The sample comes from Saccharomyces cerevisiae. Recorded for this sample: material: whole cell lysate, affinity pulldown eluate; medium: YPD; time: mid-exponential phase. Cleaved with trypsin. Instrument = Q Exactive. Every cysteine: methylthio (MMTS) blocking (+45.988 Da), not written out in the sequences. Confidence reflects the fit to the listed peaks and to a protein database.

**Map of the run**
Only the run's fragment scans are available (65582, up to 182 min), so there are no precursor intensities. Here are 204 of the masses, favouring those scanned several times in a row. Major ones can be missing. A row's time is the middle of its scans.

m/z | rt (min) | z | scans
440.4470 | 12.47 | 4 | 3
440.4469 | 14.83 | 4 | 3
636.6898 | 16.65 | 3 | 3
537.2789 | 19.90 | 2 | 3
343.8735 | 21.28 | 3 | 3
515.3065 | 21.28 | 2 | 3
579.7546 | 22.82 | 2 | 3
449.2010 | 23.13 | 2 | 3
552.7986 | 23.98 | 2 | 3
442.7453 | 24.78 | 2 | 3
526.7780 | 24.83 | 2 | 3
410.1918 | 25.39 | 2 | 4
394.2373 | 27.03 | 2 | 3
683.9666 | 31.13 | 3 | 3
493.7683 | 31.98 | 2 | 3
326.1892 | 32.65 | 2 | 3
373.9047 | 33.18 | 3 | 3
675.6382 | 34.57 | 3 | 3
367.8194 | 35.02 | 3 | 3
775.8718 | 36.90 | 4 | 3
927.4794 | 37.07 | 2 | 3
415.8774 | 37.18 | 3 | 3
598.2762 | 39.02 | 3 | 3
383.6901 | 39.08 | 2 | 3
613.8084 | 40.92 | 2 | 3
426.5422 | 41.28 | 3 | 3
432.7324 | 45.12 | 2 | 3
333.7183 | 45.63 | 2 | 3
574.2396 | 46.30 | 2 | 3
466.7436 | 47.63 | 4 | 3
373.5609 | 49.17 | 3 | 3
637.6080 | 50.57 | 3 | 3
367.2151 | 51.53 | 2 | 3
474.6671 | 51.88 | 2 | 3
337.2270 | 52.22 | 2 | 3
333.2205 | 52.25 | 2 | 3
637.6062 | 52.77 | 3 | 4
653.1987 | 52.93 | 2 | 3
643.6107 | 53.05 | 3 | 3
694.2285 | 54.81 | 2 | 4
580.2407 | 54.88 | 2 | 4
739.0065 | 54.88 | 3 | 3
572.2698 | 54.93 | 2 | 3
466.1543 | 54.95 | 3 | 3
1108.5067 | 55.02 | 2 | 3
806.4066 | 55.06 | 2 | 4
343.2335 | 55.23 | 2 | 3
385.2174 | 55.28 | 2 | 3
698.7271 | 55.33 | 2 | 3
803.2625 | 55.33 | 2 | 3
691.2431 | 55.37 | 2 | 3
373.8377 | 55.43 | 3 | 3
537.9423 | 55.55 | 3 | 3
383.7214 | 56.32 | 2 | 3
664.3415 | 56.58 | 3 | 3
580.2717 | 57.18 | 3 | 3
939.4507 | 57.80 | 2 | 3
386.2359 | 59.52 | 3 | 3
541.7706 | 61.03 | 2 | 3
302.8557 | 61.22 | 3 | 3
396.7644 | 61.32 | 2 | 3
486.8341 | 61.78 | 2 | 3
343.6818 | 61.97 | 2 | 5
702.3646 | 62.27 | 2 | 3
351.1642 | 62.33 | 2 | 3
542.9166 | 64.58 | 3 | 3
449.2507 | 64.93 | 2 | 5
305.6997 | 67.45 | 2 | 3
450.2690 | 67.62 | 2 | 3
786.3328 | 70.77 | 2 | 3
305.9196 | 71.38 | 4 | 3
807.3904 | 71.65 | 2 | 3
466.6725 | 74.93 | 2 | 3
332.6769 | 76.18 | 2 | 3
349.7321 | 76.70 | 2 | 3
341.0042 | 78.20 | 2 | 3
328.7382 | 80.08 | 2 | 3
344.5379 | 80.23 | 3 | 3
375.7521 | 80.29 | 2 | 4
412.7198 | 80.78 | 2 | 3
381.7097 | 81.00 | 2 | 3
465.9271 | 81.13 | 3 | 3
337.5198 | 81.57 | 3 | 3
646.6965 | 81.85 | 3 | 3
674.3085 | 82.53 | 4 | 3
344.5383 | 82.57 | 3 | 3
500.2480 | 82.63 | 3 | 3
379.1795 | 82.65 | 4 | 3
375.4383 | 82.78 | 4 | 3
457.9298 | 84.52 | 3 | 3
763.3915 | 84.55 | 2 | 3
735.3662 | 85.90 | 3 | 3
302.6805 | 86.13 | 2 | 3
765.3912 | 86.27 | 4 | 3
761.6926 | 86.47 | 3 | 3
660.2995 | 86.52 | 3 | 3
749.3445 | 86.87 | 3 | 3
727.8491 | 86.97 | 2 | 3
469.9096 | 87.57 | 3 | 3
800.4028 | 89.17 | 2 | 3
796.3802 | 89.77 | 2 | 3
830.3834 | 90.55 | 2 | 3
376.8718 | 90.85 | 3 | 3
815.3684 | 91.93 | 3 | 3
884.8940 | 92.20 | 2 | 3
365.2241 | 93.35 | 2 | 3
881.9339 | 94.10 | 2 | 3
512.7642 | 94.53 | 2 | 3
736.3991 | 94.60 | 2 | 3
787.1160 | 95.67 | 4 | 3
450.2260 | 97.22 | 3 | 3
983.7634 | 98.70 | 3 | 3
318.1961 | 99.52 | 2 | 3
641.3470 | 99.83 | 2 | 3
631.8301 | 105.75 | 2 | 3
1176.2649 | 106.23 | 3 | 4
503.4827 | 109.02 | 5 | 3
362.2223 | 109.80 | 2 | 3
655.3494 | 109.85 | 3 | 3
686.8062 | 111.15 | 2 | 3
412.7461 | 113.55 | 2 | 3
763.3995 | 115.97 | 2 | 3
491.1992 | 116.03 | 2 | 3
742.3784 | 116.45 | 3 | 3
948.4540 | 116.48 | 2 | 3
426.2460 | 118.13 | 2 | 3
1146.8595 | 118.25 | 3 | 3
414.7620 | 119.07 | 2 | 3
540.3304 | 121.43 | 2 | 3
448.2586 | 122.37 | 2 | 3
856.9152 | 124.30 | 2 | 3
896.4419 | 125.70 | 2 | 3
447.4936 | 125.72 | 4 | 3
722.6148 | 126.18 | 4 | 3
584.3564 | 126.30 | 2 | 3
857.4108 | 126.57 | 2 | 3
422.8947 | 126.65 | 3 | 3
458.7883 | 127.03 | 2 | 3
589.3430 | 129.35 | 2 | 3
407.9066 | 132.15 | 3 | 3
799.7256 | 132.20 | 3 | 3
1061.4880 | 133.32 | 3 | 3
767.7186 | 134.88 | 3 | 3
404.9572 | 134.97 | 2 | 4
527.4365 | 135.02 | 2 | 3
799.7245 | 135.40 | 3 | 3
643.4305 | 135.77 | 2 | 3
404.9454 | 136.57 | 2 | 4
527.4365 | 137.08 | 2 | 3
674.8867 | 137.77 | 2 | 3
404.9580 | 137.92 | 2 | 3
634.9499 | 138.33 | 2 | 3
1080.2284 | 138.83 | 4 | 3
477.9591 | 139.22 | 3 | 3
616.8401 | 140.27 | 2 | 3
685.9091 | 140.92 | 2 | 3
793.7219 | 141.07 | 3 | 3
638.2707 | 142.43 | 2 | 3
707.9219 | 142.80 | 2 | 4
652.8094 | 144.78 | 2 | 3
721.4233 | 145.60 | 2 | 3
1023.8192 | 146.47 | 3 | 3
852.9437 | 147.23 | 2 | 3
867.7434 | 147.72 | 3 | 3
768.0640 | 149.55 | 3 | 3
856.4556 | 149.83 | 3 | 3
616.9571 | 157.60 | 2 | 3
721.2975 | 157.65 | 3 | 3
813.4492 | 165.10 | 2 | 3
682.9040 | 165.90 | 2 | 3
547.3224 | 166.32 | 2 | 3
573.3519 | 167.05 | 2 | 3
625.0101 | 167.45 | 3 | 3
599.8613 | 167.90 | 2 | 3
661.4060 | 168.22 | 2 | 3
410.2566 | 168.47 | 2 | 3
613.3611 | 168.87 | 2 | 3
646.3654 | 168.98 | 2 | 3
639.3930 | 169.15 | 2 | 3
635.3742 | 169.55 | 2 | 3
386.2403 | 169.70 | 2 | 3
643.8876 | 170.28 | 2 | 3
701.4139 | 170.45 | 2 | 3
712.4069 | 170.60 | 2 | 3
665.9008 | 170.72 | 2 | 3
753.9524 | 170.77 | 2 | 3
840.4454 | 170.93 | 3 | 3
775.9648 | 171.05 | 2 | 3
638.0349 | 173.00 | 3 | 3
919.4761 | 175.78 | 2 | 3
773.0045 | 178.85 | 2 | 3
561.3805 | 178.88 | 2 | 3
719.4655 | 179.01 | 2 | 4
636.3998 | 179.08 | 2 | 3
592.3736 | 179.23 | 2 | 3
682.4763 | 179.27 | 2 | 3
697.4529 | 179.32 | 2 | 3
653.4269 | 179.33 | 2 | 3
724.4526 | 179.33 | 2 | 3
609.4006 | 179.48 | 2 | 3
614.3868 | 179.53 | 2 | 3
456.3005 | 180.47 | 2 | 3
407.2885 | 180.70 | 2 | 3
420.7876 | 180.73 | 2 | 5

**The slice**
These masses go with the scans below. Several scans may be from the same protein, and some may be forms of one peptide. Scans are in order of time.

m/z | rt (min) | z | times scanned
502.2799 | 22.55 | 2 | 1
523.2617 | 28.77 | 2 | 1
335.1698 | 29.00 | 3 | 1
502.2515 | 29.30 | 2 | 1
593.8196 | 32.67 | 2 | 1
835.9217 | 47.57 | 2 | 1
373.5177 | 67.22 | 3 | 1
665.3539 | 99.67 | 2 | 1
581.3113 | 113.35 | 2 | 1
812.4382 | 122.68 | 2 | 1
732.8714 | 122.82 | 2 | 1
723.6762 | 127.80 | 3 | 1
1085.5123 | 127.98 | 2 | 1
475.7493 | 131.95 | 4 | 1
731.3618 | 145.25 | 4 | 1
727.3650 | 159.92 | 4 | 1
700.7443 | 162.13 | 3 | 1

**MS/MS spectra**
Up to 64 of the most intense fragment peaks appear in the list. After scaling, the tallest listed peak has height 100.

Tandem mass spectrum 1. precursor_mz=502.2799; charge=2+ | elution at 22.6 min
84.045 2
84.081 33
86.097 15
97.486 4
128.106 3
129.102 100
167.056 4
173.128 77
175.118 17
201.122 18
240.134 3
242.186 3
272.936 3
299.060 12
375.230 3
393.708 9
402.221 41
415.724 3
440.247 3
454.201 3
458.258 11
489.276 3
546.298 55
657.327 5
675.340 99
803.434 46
Ion assignments:
175.118	y1
375.230	y3
489.276	y4
546.298	y5
675.340	y6
803.434	y7
402.221	y7++
201.122	b2
458.258	b4
657.327	y6-H2O
393.708	y7-NH3++
440.247	b4-H2O
173.128	a2
242.186	int. LK
84.045	imm E-H2O
84.081	imm K-NH3
86.097	imm L/I
Call: SLKEGNTVR, probability 99%
From: Coatomer subunit alpha (COP1, P53622)

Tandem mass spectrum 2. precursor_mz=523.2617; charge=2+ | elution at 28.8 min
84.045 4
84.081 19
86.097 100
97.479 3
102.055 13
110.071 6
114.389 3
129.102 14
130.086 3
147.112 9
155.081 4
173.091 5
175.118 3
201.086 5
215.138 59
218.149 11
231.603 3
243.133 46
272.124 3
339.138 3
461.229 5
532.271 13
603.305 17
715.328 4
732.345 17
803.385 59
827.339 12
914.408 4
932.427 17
Ion assignments:
147.112	y1
218.149	y2
461.229	y4
532.271	y5
603.305	y6
732.345	y7
803.385	y8
932.427	y9
243.133	b2
129.102	y1-H2O
130.086	y1-NH3
715.328	y7-NH3
914.408	y9-H2O
215.138	a2
173.091	int. EA-CO
201.086	int. EA
272.124	int. AEA
84.045	imm E-H2O
84.081	imm K-NH3
86.097	imm L/I
102.055	imm E
Call: IEAEAANEAK, probability 99%
From: Osmosensing histidine protein kinase SLN1 (SLN1, P39928)

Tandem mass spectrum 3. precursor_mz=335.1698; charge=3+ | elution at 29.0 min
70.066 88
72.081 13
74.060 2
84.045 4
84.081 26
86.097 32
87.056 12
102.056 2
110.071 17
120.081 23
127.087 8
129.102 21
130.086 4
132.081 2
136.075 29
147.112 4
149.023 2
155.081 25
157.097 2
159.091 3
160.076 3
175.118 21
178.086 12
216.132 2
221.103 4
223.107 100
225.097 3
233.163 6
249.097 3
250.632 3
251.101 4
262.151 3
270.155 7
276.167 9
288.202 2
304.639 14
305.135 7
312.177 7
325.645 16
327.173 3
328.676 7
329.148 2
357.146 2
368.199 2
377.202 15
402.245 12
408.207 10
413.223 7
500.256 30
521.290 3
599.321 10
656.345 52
Ion assignments:
175.118	y1
276.167	y2
413.223	y3
500.256	y4
250.632	y4++
599.321	y5
656.345	y6
328.676	y6++
377.202	y7++
251.101	b2
368.199	y7-H2O++
223.107	a2
127.087	int. PG-CO
129.102	int. GV-CO
155.081	int. PG
157.097	int. GV
225.097	int. SH
70.066	imm P
72.081	imm V
74.060	imm T
110.071	imm H
136.075	imm Y
Call: SYPGVSHTR, probability 99%
From: Flavin carrier protein 1 (FLC1, Q08967)

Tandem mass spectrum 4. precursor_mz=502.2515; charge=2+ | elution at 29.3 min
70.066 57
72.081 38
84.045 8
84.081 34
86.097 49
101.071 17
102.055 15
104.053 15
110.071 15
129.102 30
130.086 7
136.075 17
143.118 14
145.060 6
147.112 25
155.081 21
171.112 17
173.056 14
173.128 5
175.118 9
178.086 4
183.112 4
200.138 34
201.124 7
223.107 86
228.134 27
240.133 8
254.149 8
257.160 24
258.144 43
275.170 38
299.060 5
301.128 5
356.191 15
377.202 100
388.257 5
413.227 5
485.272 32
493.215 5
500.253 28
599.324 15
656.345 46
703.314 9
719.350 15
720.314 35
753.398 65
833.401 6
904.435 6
The same neutral mass as scan 3, in a different charge state and at about the same time. Shared peaks include that scan's y1, y3, y4, y5, y6 and y7++.
Ion assignments:
175.118	y1
413.227	y3
500.253	y4
599.324	y5
656.345	y6
753.398	y7
377.202	y7++
223.107	a2
155.081	int. PG
254.149	int. PGV
70.066	imm P
72.081	imm V
110.071	imm H
136.075	imm Y
Call: SYPGVSHTR, probability 99%
From: Flavin carrier protein 1 (FLC1, Q08967)

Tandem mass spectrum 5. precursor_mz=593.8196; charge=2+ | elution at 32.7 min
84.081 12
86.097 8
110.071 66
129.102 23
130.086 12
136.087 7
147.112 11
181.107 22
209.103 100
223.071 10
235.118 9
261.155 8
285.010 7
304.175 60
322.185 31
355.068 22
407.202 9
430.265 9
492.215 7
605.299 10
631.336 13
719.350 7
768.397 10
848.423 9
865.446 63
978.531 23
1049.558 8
Ion assignments:
147.112	y1
261.155	y2
631.336	y6
768.397	y7
865.446	y8
978.531	y9
1049.558	y10
209.103	b2
322.185	b3
407.202	b8++
129.102	y1-H2O
130.086	y1-NH3
848.423	y8-NH3
304.175	b3-H2O
181.107	a2
235.118	int. PH
492.215	int. PHEGA
605.299	int. PHEGAL
84.081	imm K-NH3
86.097	imm L/I
110.071	imm H
Call: HAIPHEGALNK, probability 99%
From: Flavin carrier protein 1 (FLC1, Q08967)

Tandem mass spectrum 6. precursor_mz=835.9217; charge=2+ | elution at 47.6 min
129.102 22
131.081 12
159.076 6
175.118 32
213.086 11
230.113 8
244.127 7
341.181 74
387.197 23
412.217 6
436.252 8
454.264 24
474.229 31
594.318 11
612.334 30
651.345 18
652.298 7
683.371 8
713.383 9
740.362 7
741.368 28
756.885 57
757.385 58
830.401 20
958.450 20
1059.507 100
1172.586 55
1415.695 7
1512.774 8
Ion assignments:
175.118	y1
387.197	y3
474.229	y4
830.401	y7
958.450	y8
1059.507	y9
1172.586	y10
1415.695	y12
1512.774	y13
756.885	y13++
159.076	b2
612.334	b6
713.383	b7
594.318	b6-H2O
412.217	b8-H2O++
131.081	a2
213.086	int. PD
230.113	int. TQ
244.127	int. DK
341.181	int. PDK
454.264	int. PDKI
683.371	int. PDKITQ
757.385	y13++ iso1
Call: SAPDKITQQEVSPDR, probability 99%
From: Flavin carrier protein 1 (FLC1, Q08967)

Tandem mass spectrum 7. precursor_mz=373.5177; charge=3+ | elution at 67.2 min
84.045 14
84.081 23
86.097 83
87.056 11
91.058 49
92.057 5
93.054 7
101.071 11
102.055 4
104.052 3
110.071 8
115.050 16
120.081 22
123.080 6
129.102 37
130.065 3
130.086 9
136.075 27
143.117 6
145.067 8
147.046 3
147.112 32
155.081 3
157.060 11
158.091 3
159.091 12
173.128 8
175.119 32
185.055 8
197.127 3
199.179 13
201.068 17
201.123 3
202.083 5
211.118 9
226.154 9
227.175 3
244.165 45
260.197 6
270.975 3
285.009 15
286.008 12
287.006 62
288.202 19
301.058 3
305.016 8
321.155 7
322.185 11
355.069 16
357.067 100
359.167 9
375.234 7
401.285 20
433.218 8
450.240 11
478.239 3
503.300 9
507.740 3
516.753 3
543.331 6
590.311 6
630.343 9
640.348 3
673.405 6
Ion assignments:
175.119	y1
322.185	y2
450.240	y3
359.167	b3
158.091	y1-NH3
433.218	y3-NH3
507.740	y7-NH3++
185.055	b2-H2O
84.045	imm Q-NH3
101.071	imm Q
120.081	imm F
136.075	imm Y
Call: SDRFYQFR, probability 90%
From: Flavin carrier protein 1 (FLC1, Q08967)

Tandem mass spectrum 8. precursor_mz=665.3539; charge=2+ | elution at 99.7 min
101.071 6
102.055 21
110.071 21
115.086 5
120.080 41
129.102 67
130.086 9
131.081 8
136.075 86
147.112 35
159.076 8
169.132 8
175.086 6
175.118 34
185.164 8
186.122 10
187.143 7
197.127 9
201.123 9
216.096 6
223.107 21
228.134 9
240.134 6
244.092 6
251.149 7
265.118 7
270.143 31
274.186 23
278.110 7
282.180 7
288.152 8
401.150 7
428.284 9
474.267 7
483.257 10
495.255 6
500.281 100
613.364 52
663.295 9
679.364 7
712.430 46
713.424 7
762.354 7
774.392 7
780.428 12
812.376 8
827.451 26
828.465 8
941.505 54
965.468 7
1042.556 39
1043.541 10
Ion assignments:
175.118	y1
274.186	y2
500.281	y4
613.364	y5
712.430	y6
827.451	y7
941.505	y8
1042.556	y9
288.152	b3
483.257	y4-NH3
270.143	b3-H2O
201.123	int. SL
216.096	int. TN
102.055	imm E
Call: SSLTNDVLPEVR, probability 99%
From: Osmosensing histidine protein kinase SLN1 (SLN1, P39928)

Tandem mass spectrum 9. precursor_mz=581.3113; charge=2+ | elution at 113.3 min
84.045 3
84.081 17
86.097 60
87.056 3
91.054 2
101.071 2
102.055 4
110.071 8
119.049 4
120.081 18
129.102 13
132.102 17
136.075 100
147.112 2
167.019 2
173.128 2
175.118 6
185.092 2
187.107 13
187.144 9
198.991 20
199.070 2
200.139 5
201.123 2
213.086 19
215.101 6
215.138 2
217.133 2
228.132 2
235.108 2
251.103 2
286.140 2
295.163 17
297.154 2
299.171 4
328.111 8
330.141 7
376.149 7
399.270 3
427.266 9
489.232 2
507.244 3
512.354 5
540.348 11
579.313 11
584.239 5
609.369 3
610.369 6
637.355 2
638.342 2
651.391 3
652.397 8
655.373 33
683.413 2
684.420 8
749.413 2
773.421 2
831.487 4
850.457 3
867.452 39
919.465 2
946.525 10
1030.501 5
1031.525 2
Ion assignments:
132.102	y1
295.163	y2
507.244	y4
200.139	b2
427.266	b4
540.348	b5
655.373	b6
867.452	b8
1030.501	b9
489.232	y4-H2O
297.154	b3-NH3
637.355	b6-H2O
638.342	b6-NH3
399.270	a4
512.354	a5
185.092	int. DP-CO
213.086	int. DP
228.132	int. NI
299.171	int. ANI
328.111	int. DPD
376.149	int. PDY
84.081	imm K-NH3
86.097	imm L/I
87.056	imm N
136.075	imm Y
Call: KANILDPDYL, probability 99%
From: Flavin carrier protein 1 (FLC1, Q08967)

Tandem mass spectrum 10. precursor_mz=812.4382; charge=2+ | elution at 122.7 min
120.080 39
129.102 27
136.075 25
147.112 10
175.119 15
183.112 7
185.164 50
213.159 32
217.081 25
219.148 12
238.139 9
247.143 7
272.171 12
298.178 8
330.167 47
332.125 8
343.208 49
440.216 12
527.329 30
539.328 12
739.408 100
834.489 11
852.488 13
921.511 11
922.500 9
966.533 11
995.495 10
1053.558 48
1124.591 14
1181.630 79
Ion assignments:
175.119	y1
343.208	y3
527.329	y5
739.408	y7
852.488	y8
966.533	y9
1053.558	y10
1124.591	y11
1181.630	y12
217.081	b2
330.167	b3
834.489	y8-H2O
440.216	int. NIPD
Call: TDLLGASNIPDALPAR, probability 99%
From: VPS10 homolog 1 (VTH1, P40438) (or a close relative)

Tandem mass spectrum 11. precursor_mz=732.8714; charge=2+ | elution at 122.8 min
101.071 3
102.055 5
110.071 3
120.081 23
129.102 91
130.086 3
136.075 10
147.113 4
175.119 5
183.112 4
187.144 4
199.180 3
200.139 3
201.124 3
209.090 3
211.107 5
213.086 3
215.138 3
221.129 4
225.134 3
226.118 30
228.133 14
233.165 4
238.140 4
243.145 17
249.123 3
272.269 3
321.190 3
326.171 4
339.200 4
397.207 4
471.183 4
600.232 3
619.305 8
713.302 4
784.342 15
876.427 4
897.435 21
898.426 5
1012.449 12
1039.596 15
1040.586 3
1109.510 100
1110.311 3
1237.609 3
Ion assignments:
175.119	y1
471.183	y3
600.232	y4
713.302	y5
784.342	y6
897.435	y7
1012.449	y8
1109.510	y9
1237.609	y10
619.305	y10++
228.133	b2
211.107	b2-NH3
339.200	b3-NH3
200.139	a2
213.086	int. PD
243.145	int. NK
326.171	int. PDI
397.207	int. PDIA
102.055	imm E
120.081	imm F
Call: LNKPDIAIECFR, probability 99%
From: Coatomer subunit alpha (COP1, P53622)

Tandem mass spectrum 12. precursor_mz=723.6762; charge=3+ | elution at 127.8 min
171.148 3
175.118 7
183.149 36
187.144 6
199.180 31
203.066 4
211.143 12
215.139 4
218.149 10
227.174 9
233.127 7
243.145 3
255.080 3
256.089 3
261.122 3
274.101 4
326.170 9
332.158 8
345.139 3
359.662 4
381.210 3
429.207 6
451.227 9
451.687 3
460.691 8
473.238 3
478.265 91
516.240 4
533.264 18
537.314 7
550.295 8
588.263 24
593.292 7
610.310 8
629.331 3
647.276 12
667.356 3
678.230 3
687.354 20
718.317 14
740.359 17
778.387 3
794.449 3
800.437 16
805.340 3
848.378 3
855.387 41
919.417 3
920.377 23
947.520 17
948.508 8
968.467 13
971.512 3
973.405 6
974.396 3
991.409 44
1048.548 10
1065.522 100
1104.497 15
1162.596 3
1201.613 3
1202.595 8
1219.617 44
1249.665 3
Ion assignments:
218.149	y2
381.210	y3
478.265	y4
593.292	y5
740.359	y6
855.387	y7
968.467	y8
1065.522	y9
533.264	y9++
243.145	b2
429.207	b4
516.240	b5
647.276	b6
718.317	b7
359.662	b7++
920.377	b9
460.691	b9++
991.409	b10
1104.497	b11
919.417	y17-H2O++
451.687	b9-H2O++
973.405	b10-H2O
183.149	int. IP-CO
203.066	int. DS
211.143	int. IP
233.127	int. PY-CO
261.122	int. PY
274.101	int. ADS
326.170	int. PID
332.158	int. PYA
345.139	int. ASDA
473.238	int. PIDF
588.263	int. PIDFD
Call: NKADSMASDAIPIDFDPYAK, probability 99%
From: Coatomer subunit alpha (COP1, P53622)

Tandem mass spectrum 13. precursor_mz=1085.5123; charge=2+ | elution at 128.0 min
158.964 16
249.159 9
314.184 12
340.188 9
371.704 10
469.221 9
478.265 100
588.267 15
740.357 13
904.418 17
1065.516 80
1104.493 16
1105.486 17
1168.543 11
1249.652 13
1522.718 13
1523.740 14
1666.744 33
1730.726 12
Ion assignments:
478.265	y4
740.357	y6
1065.516	y9
1249.652	y11
1522.718	y14
314.184	b3
1104.493	b11
588.267	int. PIDFD
Call: NKADSMASDAIPIDFDPYAK via the M+1 peak, probability 90%
From: Coatomer subunit alpha (COP1, P53622)

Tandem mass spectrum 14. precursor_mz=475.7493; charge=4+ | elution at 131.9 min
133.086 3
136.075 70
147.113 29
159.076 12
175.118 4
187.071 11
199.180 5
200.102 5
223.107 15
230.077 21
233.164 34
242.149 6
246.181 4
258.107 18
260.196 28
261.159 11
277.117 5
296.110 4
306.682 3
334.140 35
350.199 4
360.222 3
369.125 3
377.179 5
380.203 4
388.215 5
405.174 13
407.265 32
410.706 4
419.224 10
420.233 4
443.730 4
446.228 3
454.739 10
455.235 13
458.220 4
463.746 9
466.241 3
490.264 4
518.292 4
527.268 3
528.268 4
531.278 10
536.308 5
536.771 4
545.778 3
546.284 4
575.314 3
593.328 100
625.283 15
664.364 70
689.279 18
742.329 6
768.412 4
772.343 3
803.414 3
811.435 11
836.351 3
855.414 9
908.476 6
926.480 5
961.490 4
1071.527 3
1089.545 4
Ion assignments:
147.113	y1
260.196	y2
407.265	y3
536.308	y4
593.328	y5
664.364	y6
811.435	y7
380.203	b3
527.268	b4
768.412	b6
420.233	b7++
926.480	b8
463.746	b8++
1089.545	b9
518.292	y4-H2O
575.314	y5-H2O
908.476	b8-H2O
454.739	b8-H2O++
455.235	b8-NH3++
1071.527	b9-H2O
159.076	int. AS
187.071	int. GE
200.102	int. QA
233.164	int. FL-CO
242.149	int. LQ
258.107	int. AGE
261.159	int. FL
277.117	int. EF
334.140	int. GEF
405.174	int. FAGE
136.075	imm Y
Call: HKNFLQASYFAGEFLK, probability 99%
From: Coatomer subunit alpha (COP1, P53622)

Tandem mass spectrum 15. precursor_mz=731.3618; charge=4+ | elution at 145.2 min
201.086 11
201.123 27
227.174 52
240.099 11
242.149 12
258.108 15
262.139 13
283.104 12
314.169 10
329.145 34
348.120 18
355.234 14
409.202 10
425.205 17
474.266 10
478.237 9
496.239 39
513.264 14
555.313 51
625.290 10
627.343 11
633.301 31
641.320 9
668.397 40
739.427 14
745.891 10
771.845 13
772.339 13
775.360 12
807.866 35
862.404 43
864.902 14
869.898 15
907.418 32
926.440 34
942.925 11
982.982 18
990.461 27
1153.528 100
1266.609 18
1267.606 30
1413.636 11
Ion assignments:
262.139	y2
409.202	y3
496.239	y4
633.301	y5
862.404	y7
990.461	y8
1153.528	y9
1266.609	y10
1413.636	y11
771.845	y12++
907.418	y15++
227.174	b2
355.234	b3
555.313	b5
668.397	b6
739.427	b7
625.290	y10-NH3++
201.086	int. EA
201.123	int. SL
240.099	int. QE-H2O
242.149	int. IQ
258.108	int. QE
314.169	int. EAL
329.145	int. QEA
348.120	int. AEM(ox)
Call: LIQEALAQGNASLAEM(ox)IYQTQHSFDK, probability 99%
From: Coatomer subunit alpha (COP1, P53622)

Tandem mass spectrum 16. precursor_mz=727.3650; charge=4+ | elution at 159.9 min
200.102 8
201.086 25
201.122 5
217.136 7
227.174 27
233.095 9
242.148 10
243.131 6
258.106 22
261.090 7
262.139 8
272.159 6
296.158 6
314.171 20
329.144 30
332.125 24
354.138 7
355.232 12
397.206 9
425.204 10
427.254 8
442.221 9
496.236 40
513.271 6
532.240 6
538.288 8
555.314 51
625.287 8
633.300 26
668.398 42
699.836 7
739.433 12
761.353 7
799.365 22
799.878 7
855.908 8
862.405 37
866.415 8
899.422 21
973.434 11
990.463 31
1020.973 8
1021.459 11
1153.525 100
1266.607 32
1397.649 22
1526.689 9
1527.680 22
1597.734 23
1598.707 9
Compared with scan 15, the neutral mass is about 15.99 Da lighter. Shared peaks include that scan's b7, y2, y4, y5, y7, y8, y9 and y10. Moved by the same mass, divided by the ion's charge: scan 15's y11 to 1397.649, y15++ to 899.422.
Ion assignments:
262.139	y2
496.236	y4
633.300	y5
761.353	y6
862.405	y7
990.463	y8
1153.525	y9
1266.607	y10
1397.649	y11
1526.689	y12
1597.734	y13
799.365	y13++
855.908	y14++
899.422	y15++
227.174	b2
355.232	b3
555.314	b5
668.398	b6
739.433	b7
973.434	y8-NH3
625.287	y10-NH3++
538.288	b5-NH3
200.102	int. AQ
201.086	int. EA
201.122	int. SL
233.095	int. EM-CO
242.148	int. IQ
258.106	int. QE
261.090	int. EM
272.159	int. ASL
296.158	int. EAL-H2O
314.171	int. EAL
329.144	int. QEA
332.125	int. AEM
Call: LIQEALAQGNASLAEMIYQTQHSFDK, probability 99%
From: Coatomer subunit alpha (COP1, P53622)

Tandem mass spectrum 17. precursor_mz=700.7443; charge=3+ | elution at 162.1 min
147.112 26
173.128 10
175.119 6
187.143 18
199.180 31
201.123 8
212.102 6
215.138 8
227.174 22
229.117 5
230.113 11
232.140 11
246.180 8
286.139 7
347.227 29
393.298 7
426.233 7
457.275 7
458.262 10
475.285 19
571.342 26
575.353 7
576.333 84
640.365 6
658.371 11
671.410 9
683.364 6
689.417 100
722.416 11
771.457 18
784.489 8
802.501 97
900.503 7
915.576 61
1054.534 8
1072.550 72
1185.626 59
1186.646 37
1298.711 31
Ion assignments:
147.112	y1
246.180	y2
347.227	y3
475.285	y4
576.333	y5
689.417	y6
802.501	y7
915.576	y8
458.262	b4
571.342	b5
658.371	b6
771.457	b7
900.503	b8
1072.550	b10
1185.626	b11
1298.711	b12
457.275	y4-H2O
671.410	y6-H2O
784.489	y7-H2O
640.365	b6-H2O
1054.534	b10-H2O
173.128	int. IS-CO
187.143	int. TI-CO
199.180	int. LL-CO
201.123	int. IS
212.102	int. TQ-H2O
215.138	int. TI
227.174	int. LL
229.117	int. VE
230.113	int. TQ
286.139	int. DGL
Call: KVETISLEDGLLLLTQTVK, probability 99%
From: AP-2 complex subunit alpha (APL3, P38065)

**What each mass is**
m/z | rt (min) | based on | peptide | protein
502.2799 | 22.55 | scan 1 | SLKEGNTVR | COP1
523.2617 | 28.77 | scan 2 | IEAEAANEAK | SLN1
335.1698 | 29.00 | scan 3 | SYPGVSHTR | FLC1
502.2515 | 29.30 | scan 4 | SYPGVSHTR | FLC1
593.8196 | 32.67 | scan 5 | HAIPHEGALNK | FLC1
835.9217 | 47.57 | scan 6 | SAPDKITQQEVSPDR | FLC1
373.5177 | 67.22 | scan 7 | SDRFYQFR | FLC1
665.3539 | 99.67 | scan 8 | SSLTNDVLPEVR | SLN1
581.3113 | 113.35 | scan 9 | KANILDPDYL | FLC1
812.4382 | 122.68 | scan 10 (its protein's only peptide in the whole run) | TDLLGASNIPDALPAR | VTH1 (or a close relative) (rests on one peptide)
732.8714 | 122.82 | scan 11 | LNKPDIAIECFR | COP1
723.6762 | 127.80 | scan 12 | NKADSMASDAIPIDFDPYAK | COP1
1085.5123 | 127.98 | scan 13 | NKADSMASDAIPIDFDPYAK via the M+1 peak | COP1
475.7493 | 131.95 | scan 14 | HKNFLQASYFAGEFLK | COP1
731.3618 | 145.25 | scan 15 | LIQEALAQGNASLAEM(ox)IYQTQHSFDK | COP1
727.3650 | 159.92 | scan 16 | LIQEALAQGNASLAEMIYQTQHSFDK | COP1
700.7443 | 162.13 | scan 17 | KVETISLEDGLLLLTQTVK | APL3

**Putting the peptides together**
- Scans 1, 11, 12, 13, 14, 15 and 16: 5 peptides of Coatomer subunit alpha (COP1, P53622). These scans cover residues 681-706, 1003-1014, 1056-1064, 1096-1111 and 1127-1146 of its 1201 residues.
- Scans 2 and 8: 2 peptides of Osmosensing histidine protein kinase SLN1 (SLN1, P39928). These scans cover residues 558-567 and 980-991 of its 1220 residues.
- Scans 3, 4, 5, 6, 7 and 9: 5 peptides of Flavin carrier protein 1 (FLC1, Q08967). These scans cover residues 355-362, 599-609, 696-710, 719-727 and 784-793 of its 793 residues.